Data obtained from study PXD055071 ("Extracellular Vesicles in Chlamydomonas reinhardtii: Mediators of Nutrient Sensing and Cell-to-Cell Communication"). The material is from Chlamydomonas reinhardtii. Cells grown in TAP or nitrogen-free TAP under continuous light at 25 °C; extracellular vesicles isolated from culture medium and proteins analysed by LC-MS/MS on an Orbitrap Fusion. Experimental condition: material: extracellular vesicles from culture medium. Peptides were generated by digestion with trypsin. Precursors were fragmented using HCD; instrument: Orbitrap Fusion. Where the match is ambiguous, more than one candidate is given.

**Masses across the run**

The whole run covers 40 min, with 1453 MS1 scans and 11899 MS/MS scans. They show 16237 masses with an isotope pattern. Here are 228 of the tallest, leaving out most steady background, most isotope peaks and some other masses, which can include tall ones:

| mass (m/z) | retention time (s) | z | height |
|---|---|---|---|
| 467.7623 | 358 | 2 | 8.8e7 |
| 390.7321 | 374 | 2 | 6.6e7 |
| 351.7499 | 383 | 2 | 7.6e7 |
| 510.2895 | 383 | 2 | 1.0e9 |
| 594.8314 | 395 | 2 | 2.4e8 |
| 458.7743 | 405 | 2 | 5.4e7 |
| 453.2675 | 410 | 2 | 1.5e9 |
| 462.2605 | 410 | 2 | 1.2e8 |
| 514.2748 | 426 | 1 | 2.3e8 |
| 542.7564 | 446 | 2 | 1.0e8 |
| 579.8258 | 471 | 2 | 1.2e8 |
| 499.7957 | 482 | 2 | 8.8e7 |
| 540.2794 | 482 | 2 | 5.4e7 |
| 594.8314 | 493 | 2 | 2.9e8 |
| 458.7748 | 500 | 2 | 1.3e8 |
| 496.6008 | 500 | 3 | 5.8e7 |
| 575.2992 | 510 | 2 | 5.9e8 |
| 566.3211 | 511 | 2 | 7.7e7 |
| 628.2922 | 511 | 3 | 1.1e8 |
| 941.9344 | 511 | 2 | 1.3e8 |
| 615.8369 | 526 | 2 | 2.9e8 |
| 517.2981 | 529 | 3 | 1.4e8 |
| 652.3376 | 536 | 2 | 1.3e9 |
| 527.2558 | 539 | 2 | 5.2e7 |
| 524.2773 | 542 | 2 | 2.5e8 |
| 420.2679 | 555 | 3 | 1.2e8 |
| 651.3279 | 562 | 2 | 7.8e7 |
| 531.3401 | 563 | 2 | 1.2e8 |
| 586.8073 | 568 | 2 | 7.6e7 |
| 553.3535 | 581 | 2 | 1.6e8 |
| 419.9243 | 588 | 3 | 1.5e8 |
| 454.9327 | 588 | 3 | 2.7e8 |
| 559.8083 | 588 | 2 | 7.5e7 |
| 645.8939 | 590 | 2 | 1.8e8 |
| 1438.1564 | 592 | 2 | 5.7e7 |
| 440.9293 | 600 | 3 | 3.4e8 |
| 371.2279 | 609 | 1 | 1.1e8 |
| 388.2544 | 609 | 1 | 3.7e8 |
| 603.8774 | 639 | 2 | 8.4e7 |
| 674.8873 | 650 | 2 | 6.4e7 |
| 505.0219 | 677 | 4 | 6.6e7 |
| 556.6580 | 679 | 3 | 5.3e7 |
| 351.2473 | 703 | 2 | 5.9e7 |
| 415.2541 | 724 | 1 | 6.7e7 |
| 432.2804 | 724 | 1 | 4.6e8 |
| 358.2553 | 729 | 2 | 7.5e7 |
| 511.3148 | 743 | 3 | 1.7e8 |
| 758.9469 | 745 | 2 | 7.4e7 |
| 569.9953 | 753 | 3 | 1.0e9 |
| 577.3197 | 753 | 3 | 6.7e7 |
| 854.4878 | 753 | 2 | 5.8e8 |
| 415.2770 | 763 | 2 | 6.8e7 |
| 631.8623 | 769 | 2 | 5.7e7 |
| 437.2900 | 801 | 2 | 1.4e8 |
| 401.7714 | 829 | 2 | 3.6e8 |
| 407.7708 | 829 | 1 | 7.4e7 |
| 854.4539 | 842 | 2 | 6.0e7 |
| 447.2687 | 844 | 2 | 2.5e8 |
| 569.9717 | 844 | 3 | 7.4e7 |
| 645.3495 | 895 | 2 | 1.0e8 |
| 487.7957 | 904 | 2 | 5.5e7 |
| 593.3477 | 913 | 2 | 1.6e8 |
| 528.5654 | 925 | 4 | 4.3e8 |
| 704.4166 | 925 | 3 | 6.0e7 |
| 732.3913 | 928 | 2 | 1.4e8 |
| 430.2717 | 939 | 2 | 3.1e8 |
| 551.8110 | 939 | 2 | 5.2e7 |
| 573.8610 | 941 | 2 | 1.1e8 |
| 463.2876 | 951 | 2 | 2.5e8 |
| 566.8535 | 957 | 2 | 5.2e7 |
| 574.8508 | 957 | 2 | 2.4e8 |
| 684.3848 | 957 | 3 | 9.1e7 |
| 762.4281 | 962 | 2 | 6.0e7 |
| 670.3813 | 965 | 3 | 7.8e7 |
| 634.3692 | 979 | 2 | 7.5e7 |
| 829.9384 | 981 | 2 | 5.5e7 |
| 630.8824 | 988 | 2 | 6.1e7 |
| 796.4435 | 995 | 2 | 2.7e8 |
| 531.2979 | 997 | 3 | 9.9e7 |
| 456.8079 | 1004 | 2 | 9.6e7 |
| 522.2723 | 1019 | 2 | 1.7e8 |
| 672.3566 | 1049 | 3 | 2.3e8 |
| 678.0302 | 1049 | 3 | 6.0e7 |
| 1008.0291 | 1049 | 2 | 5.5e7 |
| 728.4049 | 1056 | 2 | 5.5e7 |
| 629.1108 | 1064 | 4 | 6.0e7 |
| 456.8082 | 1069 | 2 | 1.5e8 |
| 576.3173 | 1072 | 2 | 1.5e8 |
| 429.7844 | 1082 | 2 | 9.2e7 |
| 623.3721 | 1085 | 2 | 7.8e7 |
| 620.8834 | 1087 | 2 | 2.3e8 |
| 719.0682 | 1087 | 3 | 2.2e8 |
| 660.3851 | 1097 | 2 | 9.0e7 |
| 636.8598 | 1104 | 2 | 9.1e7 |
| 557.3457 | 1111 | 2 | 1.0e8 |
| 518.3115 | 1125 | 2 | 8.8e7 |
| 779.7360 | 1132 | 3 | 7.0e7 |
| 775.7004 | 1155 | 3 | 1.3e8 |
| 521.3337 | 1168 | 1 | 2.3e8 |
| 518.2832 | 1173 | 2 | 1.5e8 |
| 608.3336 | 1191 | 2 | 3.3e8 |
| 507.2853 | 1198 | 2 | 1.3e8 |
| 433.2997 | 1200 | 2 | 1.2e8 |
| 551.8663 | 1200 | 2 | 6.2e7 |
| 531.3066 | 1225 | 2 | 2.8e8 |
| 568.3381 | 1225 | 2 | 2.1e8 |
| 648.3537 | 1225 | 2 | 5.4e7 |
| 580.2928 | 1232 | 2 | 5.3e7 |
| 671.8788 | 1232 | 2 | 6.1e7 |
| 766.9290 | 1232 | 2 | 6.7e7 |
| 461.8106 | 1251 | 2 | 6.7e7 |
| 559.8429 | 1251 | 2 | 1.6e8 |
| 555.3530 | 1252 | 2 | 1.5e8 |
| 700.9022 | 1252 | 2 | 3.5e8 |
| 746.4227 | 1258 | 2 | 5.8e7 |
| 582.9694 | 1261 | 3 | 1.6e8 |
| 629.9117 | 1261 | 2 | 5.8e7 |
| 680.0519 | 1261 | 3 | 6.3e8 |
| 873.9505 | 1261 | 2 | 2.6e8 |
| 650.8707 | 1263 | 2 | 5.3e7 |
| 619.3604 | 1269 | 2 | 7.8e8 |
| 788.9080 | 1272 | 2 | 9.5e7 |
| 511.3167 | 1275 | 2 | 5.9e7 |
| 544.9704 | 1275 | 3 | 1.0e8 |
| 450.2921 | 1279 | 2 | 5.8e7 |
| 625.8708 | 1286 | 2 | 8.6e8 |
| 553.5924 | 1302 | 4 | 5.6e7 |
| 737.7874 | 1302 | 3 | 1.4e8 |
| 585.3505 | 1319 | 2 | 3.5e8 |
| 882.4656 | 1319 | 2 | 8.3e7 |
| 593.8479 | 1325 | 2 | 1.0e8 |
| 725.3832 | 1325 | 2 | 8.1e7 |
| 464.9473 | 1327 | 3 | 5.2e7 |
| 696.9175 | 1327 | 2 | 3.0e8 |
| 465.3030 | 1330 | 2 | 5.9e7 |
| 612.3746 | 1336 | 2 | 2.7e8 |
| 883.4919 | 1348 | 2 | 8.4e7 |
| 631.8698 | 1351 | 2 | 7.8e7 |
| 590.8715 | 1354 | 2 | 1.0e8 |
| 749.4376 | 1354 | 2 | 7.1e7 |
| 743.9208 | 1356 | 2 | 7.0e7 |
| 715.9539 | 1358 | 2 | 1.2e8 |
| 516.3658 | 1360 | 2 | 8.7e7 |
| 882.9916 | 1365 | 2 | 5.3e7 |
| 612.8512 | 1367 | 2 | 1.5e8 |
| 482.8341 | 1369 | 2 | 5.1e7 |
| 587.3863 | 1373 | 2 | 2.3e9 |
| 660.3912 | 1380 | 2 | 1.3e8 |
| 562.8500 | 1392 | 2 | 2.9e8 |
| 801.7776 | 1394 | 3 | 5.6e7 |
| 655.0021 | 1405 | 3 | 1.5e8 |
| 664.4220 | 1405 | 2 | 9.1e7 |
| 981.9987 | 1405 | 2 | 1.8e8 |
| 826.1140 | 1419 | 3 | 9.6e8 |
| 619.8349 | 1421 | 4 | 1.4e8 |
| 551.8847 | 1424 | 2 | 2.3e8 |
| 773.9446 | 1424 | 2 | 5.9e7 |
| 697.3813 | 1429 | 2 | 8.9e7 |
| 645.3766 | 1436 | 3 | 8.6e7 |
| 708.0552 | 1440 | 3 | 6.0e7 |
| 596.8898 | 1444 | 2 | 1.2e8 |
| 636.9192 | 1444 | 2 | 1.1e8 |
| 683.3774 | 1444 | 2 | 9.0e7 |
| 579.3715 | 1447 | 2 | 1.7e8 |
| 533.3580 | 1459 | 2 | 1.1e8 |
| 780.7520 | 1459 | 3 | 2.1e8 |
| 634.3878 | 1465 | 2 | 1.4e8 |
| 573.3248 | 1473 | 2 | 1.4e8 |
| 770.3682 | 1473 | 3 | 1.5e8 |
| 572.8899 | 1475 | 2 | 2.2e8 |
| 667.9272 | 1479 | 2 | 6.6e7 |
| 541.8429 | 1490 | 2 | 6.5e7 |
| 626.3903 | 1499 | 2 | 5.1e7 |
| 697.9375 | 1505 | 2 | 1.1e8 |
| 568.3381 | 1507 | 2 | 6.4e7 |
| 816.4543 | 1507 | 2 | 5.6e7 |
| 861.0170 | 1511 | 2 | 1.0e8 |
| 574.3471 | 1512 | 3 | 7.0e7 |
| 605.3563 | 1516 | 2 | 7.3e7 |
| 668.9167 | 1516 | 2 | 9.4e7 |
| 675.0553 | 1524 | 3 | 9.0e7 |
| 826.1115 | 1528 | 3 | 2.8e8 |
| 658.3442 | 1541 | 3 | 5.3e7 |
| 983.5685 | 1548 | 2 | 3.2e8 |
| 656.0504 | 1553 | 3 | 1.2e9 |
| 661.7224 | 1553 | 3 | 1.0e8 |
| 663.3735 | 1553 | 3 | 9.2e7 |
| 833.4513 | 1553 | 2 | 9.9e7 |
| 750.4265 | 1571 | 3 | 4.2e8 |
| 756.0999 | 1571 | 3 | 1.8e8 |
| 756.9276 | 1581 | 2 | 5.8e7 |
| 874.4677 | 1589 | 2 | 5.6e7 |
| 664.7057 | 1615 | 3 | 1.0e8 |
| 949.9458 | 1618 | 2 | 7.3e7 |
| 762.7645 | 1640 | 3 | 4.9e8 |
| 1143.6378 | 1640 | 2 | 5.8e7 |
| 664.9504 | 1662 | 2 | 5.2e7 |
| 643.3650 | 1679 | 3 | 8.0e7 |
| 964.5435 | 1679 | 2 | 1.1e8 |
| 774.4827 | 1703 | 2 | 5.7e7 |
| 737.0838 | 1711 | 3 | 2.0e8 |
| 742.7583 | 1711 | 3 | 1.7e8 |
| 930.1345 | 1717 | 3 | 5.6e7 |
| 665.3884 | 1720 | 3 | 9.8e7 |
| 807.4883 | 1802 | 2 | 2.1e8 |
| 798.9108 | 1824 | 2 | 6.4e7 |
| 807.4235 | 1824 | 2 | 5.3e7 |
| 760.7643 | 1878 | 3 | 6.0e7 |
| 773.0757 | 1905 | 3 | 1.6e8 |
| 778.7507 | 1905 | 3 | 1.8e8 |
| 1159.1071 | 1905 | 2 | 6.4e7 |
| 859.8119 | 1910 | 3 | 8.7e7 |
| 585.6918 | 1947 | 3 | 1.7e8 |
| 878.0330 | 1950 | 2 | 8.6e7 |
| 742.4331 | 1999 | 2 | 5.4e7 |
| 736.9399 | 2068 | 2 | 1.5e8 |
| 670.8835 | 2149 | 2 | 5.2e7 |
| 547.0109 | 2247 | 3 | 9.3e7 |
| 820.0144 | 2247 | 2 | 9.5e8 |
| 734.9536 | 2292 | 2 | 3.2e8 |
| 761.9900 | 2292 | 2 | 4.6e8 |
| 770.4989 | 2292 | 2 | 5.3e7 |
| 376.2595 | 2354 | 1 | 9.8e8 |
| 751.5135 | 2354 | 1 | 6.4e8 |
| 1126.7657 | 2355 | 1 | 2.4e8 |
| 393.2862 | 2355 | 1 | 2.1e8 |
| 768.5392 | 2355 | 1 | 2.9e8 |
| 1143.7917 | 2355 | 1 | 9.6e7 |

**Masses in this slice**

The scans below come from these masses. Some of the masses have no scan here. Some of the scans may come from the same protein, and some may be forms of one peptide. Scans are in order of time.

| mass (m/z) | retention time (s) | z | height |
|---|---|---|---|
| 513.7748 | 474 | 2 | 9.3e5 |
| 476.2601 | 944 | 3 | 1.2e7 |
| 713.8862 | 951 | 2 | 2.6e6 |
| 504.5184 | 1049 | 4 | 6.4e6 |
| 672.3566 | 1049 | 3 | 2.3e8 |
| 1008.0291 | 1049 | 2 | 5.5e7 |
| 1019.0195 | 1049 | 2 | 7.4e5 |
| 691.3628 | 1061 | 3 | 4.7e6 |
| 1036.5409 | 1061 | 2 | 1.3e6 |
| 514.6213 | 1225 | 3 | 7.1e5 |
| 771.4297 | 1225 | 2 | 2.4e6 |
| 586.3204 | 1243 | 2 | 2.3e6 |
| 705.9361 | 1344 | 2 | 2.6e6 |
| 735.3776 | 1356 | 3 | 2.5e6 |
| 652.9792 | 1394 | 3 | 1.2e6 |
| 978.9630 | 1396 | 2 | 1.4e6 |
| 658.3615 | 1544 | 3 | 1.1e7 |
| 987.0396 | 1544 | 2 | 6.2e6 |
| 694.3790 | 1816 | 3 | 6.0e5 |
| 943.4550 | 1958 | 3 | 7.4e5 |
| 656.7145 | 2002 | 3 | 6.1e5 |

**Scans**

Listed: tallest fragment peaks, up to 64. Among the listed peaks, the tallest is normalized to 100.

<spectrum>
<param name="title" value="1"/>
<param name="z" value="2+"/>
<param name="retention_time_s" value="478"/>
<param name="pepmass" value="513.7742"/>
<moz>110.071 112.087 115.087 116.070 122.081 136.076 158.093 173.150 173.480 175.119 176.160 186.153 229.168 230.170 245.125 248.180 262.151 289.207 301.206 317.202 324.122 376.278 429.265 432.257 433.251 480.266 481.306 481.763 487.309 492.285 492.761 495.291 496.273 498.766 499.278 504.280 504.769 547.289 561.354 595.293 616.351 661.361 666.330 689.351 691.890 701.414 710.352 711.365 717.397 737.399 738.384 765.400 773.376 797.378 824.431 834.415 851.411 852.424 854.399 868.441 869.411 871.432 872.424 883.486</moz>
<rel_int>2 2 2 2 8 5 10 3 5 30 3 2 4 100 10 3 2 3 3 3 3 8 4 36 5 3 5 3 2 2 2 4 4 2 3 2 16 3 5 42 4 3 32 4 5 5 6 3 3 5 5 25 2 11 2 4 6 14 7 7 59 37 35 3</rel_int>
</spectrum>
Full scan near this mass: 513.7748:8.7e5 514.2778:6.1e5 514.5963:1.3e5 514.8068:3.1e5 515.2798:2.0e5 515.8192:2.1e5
Assigned peaks: 175.119: y1; 262.151: y2; 432.257: y4; 547.289: y5; 710.352: y6; 317.202: b1; 480.266: b2; 595.293: b3; 666.330: b4; 765.400: b5; 852.424: b6; 158.093: y1-NH3; 245.125: y2-NH3; 834.415: b6-H2O; 289.207: a1; 737.399: a5; 824.431: a6; 504.769: p-H2O^2+; 112.087: R-NH3 immonium; 136.076: Y immonium; 230.170: cleaved tag
ID: (+229.16)-SYDAVSR
Conf.: 99%
Protein: Translation initiation factor eIF2B subunit epsilon (CHLRE_12g502200v5, A0A2K3D371)

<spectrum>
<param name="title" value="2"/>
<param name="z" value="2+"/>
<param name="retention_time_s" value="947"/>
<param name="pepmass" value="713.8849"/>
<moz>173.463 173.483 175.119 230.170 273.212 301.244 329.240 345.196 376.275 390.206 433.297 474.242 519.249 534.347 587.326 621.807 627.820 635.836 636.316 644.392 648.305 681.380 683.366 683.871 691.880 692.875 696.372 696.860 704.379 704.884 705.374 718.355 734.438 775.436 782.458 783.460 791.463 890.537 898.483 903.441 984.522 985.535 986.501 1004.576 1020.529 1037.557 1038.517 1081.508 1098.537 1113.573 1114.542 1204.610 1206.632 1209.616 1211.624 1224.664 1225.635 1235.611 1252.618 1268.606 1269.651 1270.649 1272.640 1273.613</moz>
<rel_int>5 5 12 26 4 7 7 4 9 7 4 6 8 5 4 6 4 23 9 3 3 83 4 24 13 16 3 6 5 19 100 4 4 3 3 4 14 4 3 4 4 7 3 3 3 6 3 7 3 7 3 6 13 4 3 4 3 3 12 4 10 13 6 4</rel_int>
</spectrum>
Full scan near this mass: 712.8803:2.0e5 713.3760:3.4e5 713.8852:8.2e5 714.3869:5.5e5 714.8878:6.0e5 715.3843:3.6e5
Assigned peaks: 175.119: y1; 390.206: y3; 519.249: y4; 648.305: y5; 1098.537: y8; 329.240: b1; 1037.557: b6; 1081.508: y8-NH3; 1020.529: b6-NH3; 1235.611: b8-NH3; 301.244: a1; 704.884: p-H2O^2+; 705.374: p-NH3^2+; 230.170: cleaved tag
ID: (+229.16)-VFFREENTR
Conf.: 99%
Protein: Peptidase M11 gametolysin domain-containing protein (CHLRE_09g396772v5, A0A2K3DEM9)

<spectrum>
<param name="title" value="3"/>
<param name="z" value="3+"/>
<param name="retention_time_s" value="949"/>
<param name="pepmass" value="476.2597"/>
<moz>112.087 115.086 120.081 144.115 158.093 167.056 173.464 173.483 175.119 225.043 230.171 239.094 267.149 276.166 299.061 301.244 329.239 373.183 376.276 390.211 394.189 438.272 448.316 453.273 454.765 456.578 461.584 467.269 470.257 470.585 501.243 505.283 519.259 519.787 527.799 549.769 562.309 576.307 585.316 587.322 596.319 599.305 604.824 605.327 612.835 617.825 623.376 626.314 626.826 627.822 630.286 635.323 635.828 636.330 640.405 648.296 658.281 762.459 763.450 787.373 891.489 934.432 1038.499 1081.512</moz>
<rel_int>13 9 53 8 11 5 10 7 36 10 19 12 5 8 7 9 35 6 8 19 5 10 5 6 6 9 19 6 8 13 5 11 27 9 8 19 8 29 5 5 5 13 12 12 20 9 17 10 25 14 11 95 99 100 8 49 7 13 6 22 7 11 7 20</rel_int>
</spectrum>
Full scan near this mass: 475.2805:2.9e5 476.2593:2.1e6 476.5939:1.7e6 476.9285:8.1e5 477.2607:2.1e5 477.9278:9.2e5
The same neutral mass as scan 2, in a different charge state and at about the same time. Shared peaks include scan 2's b1, y1, y3, y4 and y5.
Assigned peaks: 175.119: y1; 276.166: y2; 390.211: y3; 519.259: y4; 648.296: y5; 549.769: y8^2+; 329.239: b1; 623.376: b3; 454.765: b5^2+; 576.307: b7^2+; 626.826: b8^2+; 158.093: y1-NH3; 373.183: y3-NH3; 501.243: y4-H2O; 630.286: y5-H2O; 787.373: y6-NH3; 394.189: y6-NH3^2+; 934.432: y7-NH3; 1081.512: y8-NH3; 762.459: b4-NH3; 891.489: b5-NH3; 617.825: b8-H2O^2+; 301.244: a1; 448.316: a2; 470.257: p-H2O^3+; 470.585: p-NH3^3+; 112.087: R-NH3 immonium; 120.081: F immonium; 230.171: cleaved tag
ID: (+229.16)-VFFREENTR
Conf.: 99%
Protein: Peptidase M11 gametolysin domain-containing protein (CHLRE_09g396772v5, A0A2K3DEM9)

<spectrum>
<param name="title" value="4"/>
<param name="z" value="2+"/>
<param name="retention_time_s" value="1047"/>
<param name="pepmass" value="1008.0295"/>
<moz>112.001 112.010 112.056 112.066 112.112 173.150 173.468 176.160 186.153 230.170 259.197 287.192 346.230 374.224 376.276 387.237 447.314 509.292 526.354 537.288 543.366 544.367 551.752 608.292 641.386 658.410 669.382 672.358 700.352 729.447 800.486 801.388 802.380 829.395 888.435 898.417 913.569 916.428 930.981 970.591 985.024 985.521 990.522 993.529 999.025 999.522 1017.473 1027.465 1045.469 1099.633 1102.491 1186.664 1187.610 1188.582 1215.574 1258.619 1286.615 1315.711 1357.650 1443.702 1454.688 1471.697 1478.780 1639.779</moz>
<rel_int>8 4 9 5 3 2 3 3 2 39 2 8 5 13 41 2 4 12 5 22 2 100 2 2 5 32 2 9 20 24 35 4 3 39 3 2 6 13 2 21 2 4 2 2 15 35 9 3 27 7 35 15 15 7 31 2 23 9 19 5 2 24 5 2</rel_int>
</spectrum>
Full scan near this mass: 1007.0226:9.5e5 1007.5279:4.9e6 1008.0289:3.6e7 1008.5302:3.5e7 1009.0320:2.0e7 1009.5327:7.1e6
Assigned peaks: 376.276: y1; 447.314: y2; 544.367: y3; 658.410: y4; 729.447: y5; 800.486: y6; 913.569: y7; 970.591: y8; 1099.633: y9; 1186.664: y10; 1315.711: y11; 1478.780: y12; 287.192: b1; 374.224: b2; 537.288: b3; 700.352: b4; 829.395: b5; 916.428: b6; 1045.469: b7; 1102.491: b8; 1215.574: b9; 1286.615: b10; 1357.650: b11; 1471.697: b12; 1639.779: b14; 526.354: y3-H2O; 641.386: y4-NH3; 898.417: b6-H2O; 1027.465: b7-H2O; 259.197: a1; 346.230: a2; 509.292: a3; 672.358: a4; 888.435: a6; 1017.473: a7; 1258.619: a10; 1443.702: a12; 999.025: p-H2O^2+; 999.522: p-NH3^2+; 230.170: cleaved tag
ID: (+229.16)-GSYYESEGIAANPAK(+229.16)
Conf.: 99%
Protein: Hydroxyproline-rich cell wall protein (CHLRE_16g693600v5, A0A2K3CSD7)

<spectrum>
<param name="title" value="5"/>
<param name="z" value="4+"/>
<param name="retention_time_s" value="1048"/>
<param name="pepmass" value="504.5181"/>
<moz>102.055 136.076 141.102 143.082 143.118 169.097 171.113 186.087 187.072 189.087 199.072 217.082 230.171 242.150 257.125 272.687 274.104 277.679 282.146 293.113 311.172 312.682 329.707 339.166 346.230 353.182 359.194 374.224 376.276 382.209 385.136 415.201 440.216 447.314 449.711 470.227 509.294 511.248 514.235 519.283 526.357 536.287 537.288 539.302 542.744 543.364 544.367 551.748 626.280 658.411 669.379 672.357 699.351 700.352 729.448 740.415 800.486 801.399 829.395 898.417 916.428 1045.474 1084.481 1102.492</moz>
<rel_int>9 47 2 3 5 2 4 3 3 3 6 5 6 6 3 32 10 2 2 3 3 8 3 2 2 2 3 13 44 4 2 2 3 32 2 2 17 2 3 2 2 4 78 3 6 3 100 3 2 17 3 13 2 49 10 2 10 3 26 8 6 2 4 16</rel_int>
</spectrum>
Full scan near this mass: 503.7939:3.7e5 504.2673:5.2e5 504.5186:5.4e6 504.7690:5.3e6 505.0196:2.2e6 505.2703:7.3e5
Same neutral mass as scan 4, at another charge and at about the same time. Shared peaks include that scan's b7, b8, y1, y2, y3, y4, y5 and y6.
Assigned peaks: 376.276: y1; 447.314: y2; 544.367: y3; 272.687: y3^2+; 658.411: y4; 329.707: y4^2+; 729.448: y5; 800.486: y6; 374.224: b2; 537.288: b3; 700.352: b4; 829.395: b5; 916.428: b6; 1045.474: b7; 1102.492: b8; 526.357: y3-H2O; 519.283: b3-H2O; 898.417: b6-H2O; 1084.481: b8-H2O; 346.230: a2; 509.294: a3; 801.399: a5; 672.357: p^3+; 141.102: int. PA-CO; 143.082: int. AA; 143.118: int. GI-CO; 169.097: int. PA; 171.113: int. GI; 186.087: int. AN; 187.072: int. EG; 189.087: int. ES-CO; 199.072: int. ES-H2O; 217.082: int. ES; 242.150: int. GIA; 257.125: int. AAN; 274.104: int. SEG; 293.113: int. YE; 102.055: E immonium; 136.076: Y immonium; 230.171: cleaved tag
ID: (+229.16)-GSYYESEGIAANPAK(+229.16)
Conf.: 99%
Protein: Hydroxyproline-rich cell wall protein (CHLRE_16g693600v5, A0A2K3CSD7)

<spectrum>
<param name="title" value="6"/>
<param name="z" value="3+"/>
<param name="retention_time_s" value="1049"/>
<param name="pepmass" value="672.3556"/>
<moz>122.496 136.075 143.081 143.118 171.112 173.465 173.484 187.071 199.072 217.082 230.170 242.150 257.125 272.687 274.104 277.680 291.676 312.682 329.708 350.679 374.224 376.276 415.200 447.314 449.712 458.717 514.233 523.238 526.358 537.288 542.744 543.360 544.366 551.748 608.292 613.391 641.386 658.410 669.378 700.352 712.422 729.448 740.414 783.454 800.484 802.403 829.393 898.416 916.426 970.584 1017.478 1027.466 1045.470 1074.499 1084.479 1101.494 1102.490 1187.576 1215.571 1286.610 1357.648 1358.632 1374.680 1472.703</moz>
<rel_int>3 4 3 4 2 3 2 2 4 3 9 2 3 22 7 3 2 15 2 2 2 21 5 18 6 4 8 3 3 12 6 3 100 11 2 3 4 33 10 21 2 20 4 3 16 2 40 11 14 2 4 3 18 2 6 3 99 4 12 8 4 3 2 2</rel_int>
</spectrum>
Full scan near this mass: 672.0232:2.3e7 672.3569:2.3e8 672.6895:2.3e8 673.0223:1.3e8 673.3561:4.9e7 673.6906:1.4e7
Same neutral mass as scan 4, in a different charge state and at about the same time. Recurring here: that scan's b11, y1, y2, y3, y4, y5, y6 and y8.
Assigned peaks: 376.276: y1; 447.314: y2; 544.366: y3; 272.687: y3^2+; 658.410: y4; 329.708: y4^2+; 729.448: y5; 800.484: y6; 970.584: y8; 374.224: b2; 537.288: b3; 700.352: b4; 829.393: b5; 916.426: b6; 1045.470: b7; 1102.490: b8; 1215.571: b9; 1286.610: b10; 1357.648: b11; 526.358: y3-H2O; 641.386: y4-NH3; 712.422: y5-NH3; 783.454: y6-NH3; 898.416: b6-H2O; 1027.466: b7-H2O; 1084.479: b8-H2O; 1017.478: a7; 1074.499: a8; 1187.576: a9; 143.081: int. AA; 143.118: int. GI-CO; 171.112: int. GI; 187.071: int. EG; 199.072: int. ES-H2O; 217.082: int. ES; 242.150: int. GIA; 257.125: int. AAN; 274.104: int. SEG; 136.075: Y immonium; 230.170: cleaved tag
ID: (+229.16)-GSYYESEGIAANPAK(+229.16)
Conf.: 99%
Protein: Hydroxyproline-rich cell wall protein (CHLRE_16g693600v5, A0A2K3CSD7)

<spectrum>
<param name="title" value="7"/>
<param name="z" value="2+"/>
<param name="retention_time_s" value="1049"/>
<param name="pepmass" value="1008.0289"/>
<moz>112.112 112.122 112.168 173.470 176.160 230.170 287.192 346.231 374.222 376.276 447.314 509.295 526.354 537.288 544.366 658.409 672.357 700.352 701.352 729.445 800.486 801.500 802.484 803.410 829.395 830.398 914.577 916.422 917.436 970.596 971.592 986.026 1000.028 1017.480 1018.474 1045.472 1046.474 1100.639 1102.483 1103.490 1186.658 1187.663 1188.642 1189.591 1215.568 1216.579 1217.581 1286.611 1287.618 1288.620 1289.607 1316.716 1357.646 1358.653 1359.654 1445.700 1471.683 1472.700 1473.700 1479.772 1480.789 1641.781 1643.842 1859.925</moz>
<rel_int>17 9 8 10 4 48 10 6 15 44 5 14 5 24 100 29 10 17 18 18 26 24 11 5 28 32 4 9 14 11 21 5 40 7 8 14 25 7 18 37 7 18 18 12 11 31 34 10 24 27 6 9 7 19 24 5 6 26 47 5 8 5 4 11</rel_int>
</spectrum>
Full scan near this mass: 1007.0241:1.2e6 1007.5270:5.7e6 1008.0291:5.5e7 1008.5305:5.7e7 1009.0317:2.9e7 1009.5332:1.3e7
The same neutral mass as scan 5, at another charge and at about the same time. Shared peaks include that scan's b7, b8, y1, y2, y3, y4, y5 and y6.
Assigned peaks: 376.276: y1; 447.314: y2; 544.366: y3; 658.409: y4; 729.445: y5; 800.486: y6; 970.596: y8; 1186.658: y10; 287.192: b1; 374.222: b2; 537.288: b3; 700.352: b4; 829.395: b5; 916.422: b6; 1045.472: b7; 1102.483: b8; 1215.568: b9; 1286.611: b10; 1357.646: b11; 1471.683: b12; 526.354: y3-H2O; 346.231: a2; 509.295: a3; 672.357: a4; 1017.480: a7; 230.170: cleaved tag
ID: (+229.16)-GSYYESEGIAANPAK(+229.16)
Conf.: 99%
Protein: Hydroxyproline-rich cell wall protein (CHLRE_16g693600v5, A0A2K3CSD7)

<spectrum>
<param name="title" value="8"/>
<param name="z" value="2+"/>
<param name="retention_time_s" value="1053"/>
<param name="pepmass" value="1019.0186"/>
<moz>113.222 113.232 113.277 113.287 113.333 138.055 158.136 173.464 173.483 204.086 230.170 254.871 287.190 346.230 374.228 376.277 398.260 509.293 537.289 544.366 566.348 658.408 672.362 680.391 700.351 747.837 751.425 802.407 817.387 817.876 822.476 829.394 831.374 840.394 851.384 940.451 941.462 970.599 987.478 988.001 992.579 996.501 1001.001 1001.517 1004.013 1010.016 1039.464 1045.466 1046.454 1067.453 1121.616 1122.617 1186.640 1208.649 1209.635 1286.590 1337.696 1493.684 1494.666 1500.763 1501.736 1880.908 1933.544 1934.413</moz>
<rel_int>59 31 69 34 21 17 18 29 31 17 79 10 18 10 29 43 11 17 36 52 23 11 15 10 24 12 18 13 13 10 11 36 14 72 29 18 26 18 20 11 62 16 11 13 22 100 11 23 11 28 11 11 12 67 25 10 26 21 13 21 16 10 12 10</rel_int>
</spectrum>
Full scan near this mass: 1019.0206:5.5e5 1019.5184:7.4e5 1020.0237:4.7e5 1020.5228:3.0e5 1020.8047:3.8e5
Assigned peaks: no assignments
ID: unassigned

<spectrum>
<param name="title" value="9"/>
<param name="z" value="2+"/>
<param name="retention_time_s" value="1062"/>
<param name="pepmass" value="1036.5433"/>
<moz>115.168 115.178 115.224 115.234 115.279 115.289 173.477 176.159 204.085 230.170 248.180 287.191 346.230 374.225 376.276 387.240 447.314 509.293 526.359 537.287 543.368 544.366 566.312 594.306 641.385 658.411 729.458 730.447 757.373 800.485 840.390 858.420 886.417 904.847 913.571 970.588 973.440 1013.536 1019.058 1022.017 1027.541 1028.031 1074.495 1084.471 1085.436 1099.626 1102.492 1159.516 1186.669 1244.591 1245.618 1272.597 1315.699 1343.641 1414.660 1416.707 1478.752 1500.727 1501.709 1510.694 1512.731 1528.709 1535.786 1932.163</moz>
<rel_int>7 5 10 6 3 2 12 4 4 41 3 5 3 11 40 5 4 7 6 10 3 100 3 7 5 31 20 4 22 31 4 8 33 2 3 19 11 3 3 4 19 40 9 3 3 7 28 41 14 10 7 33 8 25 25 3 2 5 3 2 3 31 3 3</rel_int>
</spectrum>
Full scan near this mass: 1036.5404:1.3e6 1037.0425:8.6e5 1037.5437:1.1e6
Assigned peaks: no assignments
ID: unassigned

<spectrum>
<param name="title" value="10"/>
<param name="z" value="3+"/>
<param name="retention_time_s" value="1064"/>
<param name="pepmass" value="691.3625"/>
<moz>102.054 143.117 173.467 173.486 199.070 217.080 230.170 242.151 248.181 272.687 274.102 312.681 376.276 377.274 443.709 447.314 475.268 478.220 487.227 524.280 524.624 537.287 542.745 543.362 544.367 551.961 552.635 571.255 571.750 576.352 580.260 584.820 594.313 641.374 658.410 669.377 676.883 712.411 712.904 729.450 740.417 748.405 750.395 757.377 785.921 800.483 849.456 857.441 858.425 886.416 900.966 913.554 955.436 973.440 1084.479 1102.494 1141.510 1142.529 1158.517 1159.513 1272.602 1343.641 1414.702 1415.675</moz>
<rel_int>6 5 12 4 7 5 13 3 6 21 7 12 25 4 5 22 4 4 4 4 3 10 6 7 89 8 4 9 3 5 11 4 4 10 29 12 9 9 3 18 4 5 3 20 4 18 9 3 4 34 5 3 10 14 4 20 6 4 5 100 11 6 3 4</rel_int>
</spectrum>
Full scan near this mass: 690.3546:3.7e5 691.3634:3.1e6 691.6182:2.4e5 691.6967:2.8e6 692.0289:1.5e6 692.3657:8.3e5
Assigned peaks: no assignments
ID: unknown

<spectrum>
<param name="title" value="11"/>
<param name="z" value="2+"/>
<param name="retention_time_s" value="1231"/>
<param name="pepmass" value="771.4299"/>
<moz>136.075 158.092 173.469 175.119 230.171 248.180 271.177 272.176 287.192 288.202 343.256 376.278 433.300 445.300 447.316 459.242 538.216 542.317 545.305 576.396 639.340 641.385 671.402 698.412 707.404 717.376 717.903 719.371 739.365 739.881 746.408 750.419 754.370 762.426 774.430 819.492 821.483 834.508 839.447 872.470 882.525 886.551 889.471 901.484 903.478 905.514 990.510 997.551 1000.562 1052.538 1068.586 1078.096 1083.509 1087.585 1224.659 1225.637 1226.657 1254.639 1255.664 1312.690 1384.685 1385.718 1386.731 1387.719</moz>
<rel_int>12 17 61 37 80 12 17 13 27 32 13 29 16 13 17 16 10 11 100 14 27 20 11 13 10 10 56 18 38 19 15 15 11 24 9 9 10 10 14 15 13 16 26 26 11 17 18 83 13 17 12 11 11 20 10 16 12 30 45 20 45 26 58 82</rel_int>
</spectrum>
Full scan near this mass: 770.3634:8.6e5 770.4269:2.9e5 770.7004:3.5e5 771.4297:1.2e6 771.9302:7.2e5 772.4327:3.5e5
Assigned peaks: 175.119: y1; 288.202: y2; 545.305: y5; 901.484: y9; 1087.585: y11; 1255.664: y13; 287.192: b1; 542.317: b4; 641.385: b5; 698.412: b6; 882.525: b8; 997.551: b9; 1068.586: b10; 1254.639: b12; 158.092: y1-NH3; 271.177: y2-NH3; 1226.657: a12; 762.426: p-H2O^2+; 230.171: cleaved tag
ID: (+229.16)-GPASVGALDAGELR
Conf.: 99%
Protein: Uncharacterized protein (CHLRE_04g225200v5, A0A2K3DUK2)

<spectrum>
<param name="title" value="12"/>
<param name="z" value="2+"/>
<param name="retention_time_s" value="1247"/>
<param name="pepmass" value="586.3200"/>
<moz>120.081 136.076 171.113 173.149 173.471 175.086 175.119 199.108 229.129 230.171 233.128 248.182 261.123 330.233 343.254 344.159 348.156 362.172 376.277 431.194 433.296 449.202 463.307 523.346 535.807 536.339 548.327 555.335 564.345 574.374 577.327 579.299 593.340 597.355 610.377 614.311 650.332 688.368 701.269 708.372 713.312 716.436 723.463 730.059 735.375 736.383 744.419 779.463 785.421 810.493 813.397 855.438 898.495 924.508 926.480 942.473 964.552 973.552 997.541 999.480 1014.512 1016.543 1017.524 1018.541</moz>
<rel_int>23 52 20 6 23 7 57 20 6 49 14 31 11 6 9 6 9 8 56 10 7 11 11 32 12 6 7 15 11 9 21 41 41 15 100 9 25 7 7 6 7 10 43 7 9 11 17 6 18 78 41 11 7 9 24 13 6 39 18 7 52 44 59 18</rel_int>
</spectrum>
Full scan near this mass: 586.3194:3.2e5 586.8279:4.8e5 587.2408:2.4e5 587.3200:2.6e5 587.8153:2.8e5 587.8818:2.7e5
Assigned peaks: 175.119: y1; 593.340: y5; 708.372: y6; 855.438: y7; 579.299: b3; 650.332: b4; 813.397: b5; 926.480: b6; 229.129: y2-NH3; 120.081: F immonium; 136.076: Y immonium; 230.171: cleaved tag
ID: (+229.16)-SFDAYLAR
Conf.: 99%
Protein: 1-phosphatidylinositol 4-kinase (CHLRE_05g245550v5, A0A2K3DS70)

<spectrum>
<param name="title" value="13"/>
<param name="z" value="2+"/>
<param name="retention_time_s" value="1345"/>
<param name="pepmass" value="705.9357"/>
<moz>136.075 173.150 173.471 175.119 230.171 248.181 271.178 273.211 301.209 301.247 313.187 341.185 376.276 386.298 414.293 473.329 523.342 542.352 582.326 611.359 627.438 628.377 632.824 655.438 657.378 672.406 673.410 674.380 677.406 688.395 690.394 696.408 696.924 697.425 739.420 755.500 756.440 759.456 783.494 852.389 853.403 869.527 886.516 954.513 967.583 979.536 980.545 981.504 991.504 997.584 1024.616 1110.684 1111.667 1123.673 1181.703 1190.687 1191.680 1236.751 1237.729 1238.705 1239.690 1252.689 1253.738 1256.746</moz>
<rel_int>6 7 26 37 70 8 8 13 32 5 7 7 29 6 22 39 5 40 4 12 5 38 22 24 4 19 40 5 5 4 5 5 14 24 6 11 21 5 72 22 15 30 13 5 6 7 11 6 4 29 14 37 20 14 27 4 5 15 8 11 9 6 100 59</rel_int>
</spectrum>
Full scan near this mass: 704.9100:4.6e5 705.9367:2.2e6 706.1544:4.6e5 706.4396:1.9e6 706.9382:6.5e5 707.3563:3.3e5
Assigned peaks: 175.119: y1; 628.377: y6; 756.440: y7; 869.527: y8; 997.584: y9; 301.209: b1; 414.293: b2; 542.352: b3; 655.438: b4; 783.494: b5; 967.583: b7; 1123.673: b9; 1236.751: b10; 271.178: y2-NH3; 611.359: y6-NH3; 739.420: y7-NH3; 273.211: a1; 386.298: a2; 627.438: a4; 755.500: a5; 697.425: p-NH3^2+; 341.185: int. PSGV; 230.171: cleaved tag
ID: (+229.16)-ALQLQPSGVIR
Conf.: 99%
Protein: Phosphodiesterase (CHLRE_16g664150v5, A0A2K3CTQ5)

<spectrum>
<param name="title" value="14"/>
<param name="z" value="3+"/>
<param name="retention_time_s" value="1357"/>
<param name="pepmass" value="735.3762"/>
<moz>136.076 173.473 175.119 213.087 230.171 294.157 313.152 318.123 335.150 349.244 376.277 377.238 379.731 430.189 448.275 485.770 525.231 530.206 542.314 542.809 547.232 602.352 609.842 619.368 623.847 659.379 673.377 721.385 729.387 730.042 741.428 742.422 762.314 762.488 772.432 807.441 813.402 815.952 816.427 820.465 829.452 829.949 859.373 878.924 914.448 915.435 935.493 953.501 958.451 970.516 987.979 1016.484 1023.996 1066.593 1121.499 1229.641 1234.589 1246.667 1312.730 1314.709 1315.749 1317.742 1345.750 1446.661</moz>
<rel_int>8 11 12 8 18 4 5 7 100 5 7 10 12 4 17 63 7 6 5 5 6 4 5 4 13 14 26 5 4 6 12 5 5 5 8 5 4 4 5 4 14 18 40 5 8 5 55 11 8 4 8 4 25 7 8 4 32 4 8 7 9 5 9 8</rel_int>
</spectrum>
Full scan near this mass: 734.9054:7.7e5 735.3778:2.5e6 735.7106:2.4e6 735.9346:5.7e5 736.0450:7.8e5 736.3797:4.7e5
Assigned peaks: 175.119: y1; 335.150: y2; 547.232: y4; 762.314: y6; 859.373: y7; 430.189: y7^2+; 958.451: y8; 1121.499: y9; 1234.589: y10; 1446.661: y12; 878.924: y15^2+; 914.448: y16^2+; 377.238: b1; 448.275: b2; 602.352: b4; 379.731: b5^2+; 970.516: b7; 485.770: b7^2+; 542.314: b8^2+; 1246.667: b9; 623.847: b9^2+; 1345.750: b10; 673.377: b10^2+; 772.432: b12^2+; 829.452: b13^2+; 935.493: b15^2+; 318.123: y2-NH3; 530.206: y4-NH3; 741.428: b5-NH3; 953.501: b7-NH3; 1066.593: b8-NH3; 1229.641: b9-NH3; 349.244: a1; 729.387: p-H2O^3+; 213.087: int. PD; 313.152: int. PTN; 525.231: int. PTNPD; 136.076: Y immonium; 230.171: cleaved tag; 829.949: b13^2+ M+1
ID: (+229.16)-FAPGRPDLYVPTNPDC(+57.02)R
Conf.: 99%
Protein: 1-phosphatidylinositol 4-kinase (CHLRE_05g245550v5, A0A2K3DS70)

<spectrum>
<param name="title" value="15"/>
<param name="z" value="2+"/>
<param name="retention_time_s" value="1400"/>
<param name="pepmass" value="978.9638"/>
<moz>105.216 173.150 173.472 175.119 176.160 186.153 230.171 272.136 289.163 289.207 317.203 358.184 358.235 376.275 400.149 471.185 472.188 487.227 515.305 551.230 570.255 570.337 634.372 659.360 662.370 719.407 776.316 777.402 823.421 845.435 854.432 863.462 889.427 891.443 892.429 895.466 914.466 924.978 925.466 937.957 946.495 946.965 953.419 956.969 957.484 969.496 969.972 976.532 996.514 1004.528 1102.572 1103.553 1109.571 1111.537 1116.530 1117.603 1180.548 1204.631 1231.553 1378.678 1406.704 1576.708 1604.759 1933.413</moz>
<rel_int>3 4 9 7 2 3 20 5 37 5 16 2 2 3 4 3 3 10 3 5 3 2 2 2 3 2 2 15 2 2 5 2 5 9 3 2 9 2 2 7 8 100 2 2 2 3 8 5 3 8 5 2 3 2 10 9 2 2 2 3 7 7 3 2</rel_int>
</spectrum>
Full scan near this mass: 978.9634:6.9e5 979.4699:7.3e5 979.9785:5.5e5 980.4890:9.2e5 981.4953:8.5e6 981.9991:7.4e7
Assigned peaks: 175.119: y1; 289.163: y2; 551.230: y4; 317.203: b1; 515.305: b3; 662.370: b4; 777.402: b5; 891.443: b6; 1004.528: b7; 1117.603: b8; 1406.704: b11; 272.136: y2-NH3; 487.227: y4-CH4SO; 776.316: y7-CH4SO; 1116.530: y10-CH4SO; 1231.553: y11-CH4SO; 1604.759: b13-CH4SO; 289.207: a1; 976.532: a7; 946.965: p-CH4SO^2+; 230.171: cleaved tag
ID: (+229.16)-SPTFDNILSSDM(+15.99)N(+0.98)NR
Conf.: 99%
Protein: Peptidase M11 gametolysin domain-containing protein (CHLRE_09g396772v5, A0A2K3DEM9)

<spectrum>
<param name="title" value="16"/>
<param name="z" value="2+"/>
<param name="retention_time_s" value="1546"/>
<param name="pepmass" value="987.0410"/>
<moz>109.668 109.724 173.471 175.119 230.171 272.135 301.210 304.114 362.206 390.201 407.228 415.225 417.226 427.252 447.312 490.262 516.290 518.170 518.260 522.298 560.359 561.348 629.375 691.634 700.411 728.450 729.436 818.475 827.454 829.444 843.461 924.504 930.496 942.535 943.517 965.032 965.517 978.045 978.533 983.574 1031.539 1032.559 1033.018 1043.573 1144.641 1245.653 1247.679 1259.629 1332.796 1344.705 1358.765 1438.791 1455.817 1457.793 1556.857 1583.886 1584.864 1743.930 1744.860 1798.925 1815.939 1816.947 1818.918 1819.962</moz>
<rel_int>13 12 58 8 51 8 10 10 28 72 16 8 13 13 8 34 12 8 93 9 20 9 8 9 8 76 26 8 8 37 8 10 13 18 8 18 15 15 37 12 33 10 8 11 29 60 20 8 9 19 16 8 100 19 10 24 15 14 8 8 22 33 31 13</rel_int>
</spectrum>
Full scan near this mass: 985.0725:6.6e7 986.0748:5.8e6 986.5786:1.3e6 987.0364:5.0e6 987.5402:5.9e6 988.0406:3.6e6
Assigned peaks: 175.119: y1; 417.226: y3; 516.290: y4; 629.375: y5; 728.450: y6; 843.461: y7; 930.496: y8; 1031.539: y9; 1144.641: y10; 1358.765: y12; 1455.817: y13; 1583.886: y14; 390.201: b1; 518.260: b2; 829.444: b5; 942.535: b6; 1043.573: b7; 1245.653: b9; 1344.705: b10; 1457.793: b11; 1556.857: b12; 1798.925: b14; 272.135: y2-NH3; 1438.791: y13-NH3; 924.504: b6-H2O; 362.206: a1; 490.262: a2; 978.045: p-H2O^2+; 978.533: p-NH3^2+; 304.114: int. TSD; 230.171: cleaved tag
ID: (+229.16)-C(+57.02)QPLTITSDVLVQNR
Conf.: 99%
Protein: Hydroxyproline-rich cell wall protein (CHLRE_16g693600v5, A0A2K3CSD7)

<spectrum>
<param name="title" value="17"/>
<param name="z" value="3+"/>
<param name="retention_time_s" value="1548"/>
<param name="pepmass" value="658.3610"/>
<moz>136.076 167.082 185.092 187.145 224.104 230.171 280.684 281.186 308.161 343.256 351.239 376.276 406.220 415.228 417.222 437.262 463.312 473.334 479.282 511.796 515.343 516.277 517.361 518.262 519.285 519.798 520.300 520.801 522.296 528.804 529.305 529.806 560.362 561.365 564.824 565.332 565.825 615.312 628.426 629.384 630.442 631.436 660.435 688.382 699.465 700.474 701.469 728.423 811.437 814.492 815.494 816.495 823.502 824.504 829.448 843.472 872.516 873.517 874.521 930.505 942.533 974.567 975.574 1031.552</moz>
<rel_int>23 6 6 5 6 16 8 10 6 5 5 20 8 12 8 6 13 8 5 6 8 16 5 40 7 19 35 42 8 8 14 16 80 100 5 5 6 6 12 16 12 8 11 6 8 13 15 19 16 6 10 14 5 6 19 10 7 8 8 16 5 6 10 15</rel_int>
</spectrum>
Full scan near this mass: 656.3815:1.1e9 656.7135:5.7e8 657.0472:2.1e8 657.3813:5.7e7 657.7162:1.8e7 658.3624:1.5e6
Same neutral mass as scan 16, at another charge and at about the same time. Recurring here: that scan's b2, b5, b6, y3, y7, y8 and y9.
Assigned peaks: 417.222: y3; 843.472: y7; 930.505: y8; 1031.552: y9; 516.277: y9^2+; 518.262: b2; 615.312: b3; 829.448: b5; 942.533: b6; 811.437: b5-H2O; 230.171: cleaved tag
ID: (+229.16)-C(+57.02)QPLTITSDVLVQNR
Conf.: 99%
Protein: Hydroxyproline-rich cell wall protein (CHLRE_16g693600v5, A0A2K3CSD7)

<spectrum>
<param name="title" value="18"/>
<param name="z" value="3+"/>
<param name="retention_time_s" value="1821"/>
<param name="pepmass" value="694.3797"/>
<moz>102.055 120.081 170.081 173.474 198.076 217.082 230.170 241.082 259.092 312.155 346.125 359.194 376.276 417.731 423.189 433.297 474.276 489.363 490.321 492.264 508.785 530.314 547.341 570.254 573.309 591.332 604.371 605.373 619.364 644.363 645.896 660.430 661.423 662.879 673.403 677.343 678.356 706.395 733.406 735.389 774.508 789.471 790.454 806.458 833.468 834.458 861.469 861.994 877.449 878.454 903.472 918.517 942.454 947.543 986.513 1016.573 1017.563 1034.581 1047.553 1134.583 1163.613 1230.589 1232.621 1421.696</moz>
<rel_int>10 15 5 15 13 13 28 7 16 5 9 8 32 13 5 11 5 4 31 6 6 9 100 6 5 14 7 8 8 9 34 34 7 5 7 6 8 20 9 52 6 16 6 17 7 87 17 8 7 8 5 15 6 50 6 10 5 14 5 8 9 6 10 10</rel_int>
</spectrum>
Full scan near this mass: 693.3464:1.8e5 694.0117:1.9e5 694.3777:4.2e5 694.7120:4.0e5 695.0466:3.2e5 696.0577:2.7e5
Assigned peaks: 376.276: y1; 490.321: y2; 547.341: y3; 660.430: y4; 789.471: y5; 918.517: y6; 1047.553: y7; 1134.583: y8; 492.264: b2; 591.332: b3; 678.356: b4; 735.389: b5; 834.458: b6; 947.543: b7; 1034.581: b8; 1163.613: b9; 1421.696: b11; 530.314: y3-NH3; 1016.573: b8-H2O; 806.458: a6; 217.082: int. SE; 241.082: int. EE-H2O; 259.092: int. EE; 346.125: int. SEE; 102.055: E immonium; 120.081: F immonium; 230.170: cleaved tag
ID: (+229.16)-DFVSGVLSEEELGNK(+229.16)
Conf.: 99%
Protein: Translation initiation factor eIF2B subunit epsilon (CHLRE_12g502200v5, A0A2K3D371)

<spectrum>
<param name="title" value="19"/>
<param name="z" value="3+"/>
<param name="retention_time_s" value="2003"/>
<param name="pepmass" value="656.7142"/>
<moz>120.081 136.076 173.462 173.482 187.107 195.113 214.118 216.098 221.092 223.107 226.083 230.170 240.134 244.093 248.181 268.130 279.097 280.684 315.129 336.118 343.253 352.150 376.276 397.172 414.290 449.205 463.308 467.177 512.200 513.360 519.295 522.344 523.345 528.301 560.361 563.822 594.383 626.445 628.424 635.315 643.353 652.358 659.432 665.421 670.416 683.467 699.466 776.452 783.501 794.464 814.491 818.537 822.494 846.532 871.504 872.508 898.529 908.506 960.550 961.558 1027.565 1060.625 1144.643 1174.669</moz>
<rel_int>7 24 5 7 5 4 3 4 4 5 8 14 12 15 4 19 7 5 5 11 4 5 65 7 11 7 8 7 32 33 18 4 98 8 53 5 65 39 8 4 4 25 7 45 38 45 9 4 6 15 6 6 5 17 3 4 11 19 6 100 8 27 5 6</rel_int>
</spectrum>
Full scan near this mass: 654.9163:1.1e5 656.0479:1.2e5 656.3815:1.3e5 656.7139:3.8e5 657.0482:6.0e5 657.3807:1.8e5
Assigned peaks: 376.276: y1; 523.345: y2; 594.383: y3; 665.421: y4; 794.464: y5; 908.506: y6; 343.253: b1; 414.290: b2; 513.360: b3; 626.445: b4; 683.467: b5; 846.532: b6; 961.558: b7; 1060.625: b8; 1174.669: b9; 776.452: y5-H2O; 818.537: a6; 214.118: int. VN; 216.098: int. NE-CO; 221.092: int. GY; 226.083: int. NE-H2O; 244.093: int. NE; 279.097: int. YD; 315.129: int. NEA; 336.118: int. GYD; 449.205: int. LGYD; 120.081: F immonium; 136.076: Y immonium; 230.170: cleaved tag
ID: (+229.16)-LAVLGYDVNEAAFK(+229.16)
Conf.: 99%
Protein: Uncharacterized protein (CHLRE_04g225200v5, A0A2K3DUK2)

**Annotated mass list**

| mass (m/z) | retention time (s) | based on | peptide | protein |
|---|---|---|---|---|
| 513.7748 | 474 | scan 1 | (+229.16)-SYDAVSR | Translation initiation factor eIF2B subunit epsilon (A0A2K3D371) |
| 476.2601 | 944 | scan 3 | (+229.16)-VFFREENTR | Peptidase M11 gametolysin domain-containing protein (A0A2K3DEM9) |
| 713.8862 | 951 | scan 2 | (+229.16)-VFFREENTR | Peptidase M11 gametolysin domain-containing protein (A0A2K3DEM9) |
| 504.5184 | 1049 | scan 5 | (+229.16)-GSYYESEGIAANPAK(+229.16) | Hydroxyproline-rich cell wall protein (A0A2K3CSD7) |
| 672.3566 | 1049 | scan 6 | (+229.16)-GSYYESEGIAANPAK(+229.16) | Hydroxyproline-rich cell wall protein (A0A2K3CSD7) |
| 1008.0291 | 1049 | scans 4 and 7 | (+229.16)-GSYYESEGIAANPAK(+229.16) | Hydroxyproline-rich cell wall protein (A0A2K3CSD7) |
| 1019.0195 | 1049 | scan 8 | unlabelled | - |
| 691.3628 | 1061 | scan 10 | unlabelled | - |
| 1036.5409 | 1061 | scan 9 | unlabelled | - |
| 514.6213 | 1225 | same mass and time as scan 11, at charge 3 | (+229.16)-GPASVGALDAGELR | Uncharacterized protein (A0A2K3DUK2) |
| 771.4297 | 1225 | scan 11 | (+229.16)-GPASVGALDAGELR | Uncharacterized protein (A0A2K3DUK2) |
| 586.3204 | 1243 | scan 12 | (+229.16)-SFDAYLAR | 1-phosphatidylinositol 4-kinase (A0A2K3DS70) |
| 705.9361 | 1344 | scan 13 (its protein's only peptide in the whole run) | (+229.16)-ALQLQPSGVIR | Phosphodiesterase (A0A2K3CTQ5) (rests on one peptide) |
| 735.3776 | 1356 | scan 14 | (+229.16)-FAPGRPDLYVPTNPDC(+57.02)R | 1-phosphatidylinositol 4-kinase (A0A2K3DS70) |
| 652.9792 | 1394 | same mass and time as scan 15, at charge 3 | (+229.16)-SPTFDNILSSDM(+15.99)N(+0.98)NR | Peptidase M11 gametolysin domain-containing protein (A0A2K3DEM9) |
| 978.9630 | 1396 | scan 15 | (+229.16)-SPTFDNILSSDM(+15.99)N(+0.98)NR | Peptidase M11 gametolysin domain-containing protein (A0A2K3DEM9) |
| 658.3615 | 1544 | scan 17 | (+229.16)-C(+57.02)QPLTITSDVLVQNR | Hydroxyproline-rich cell wall protein (A0A2K3CSD7) |
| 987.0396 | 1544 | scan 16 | (+229.16)-C(+57.02)QPLTITSDVLVQNR | Hydroxyproline-rich cell wall protein (A0A2K3CSD7) |
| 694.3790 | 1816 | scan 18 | (+229.16)-DFVSGVLSEEELGNK(+229.16) | Translation initiation factor eIF2B subunit epsilon (A0A2K3D371) |
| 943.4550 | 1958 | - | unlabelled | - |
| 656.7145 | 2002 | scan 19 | (+229.16)-LAVLGYDVNEAAFK(+229.16) | Uncharacterized protein (A0A2K3DUK2) |

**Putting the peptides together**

- Scans 1 and 18: 2 peptides of Translation initiation factor eIF2B subunit epsilon (CHLRE_12g502200v5, A0A2K3D371). These scans cover residues 250-264 and 284-290 of its 828 residues.
- Scans 2, 3 and 15: 2 peptides of Peptidase M11 gametolysin domain-containing protein (CHLRE_09g396772v5, A0A2K3DEM9). These scans cover residues 186-194 and 411-425 of its 1035 residues.
- Scans 4, 5, 6, 7, 16 and 17: 2 peptides of Hydroxyproline-rich cell wall protein (CHLRE_16g693600v5, A0A2K3CSD7). These scans cover residues 75-89 and 130-144 of its 385 residues.
- Scans 11 and 19: 2 peptides of Uncharacterized protein (CHLRE_04g225200v5, A0A2K3DUK2). These scans cover residues 34-47 and 447-460 of its 1268 residues.
- Scans 12 and 14: 2 peptides of 1-phosphatidylinositol 4-kinase (CHLRE_05g245550v5, A0A2K3DS70). These scans cover residues 983-990 and 2010-2026 of its 2328 residues.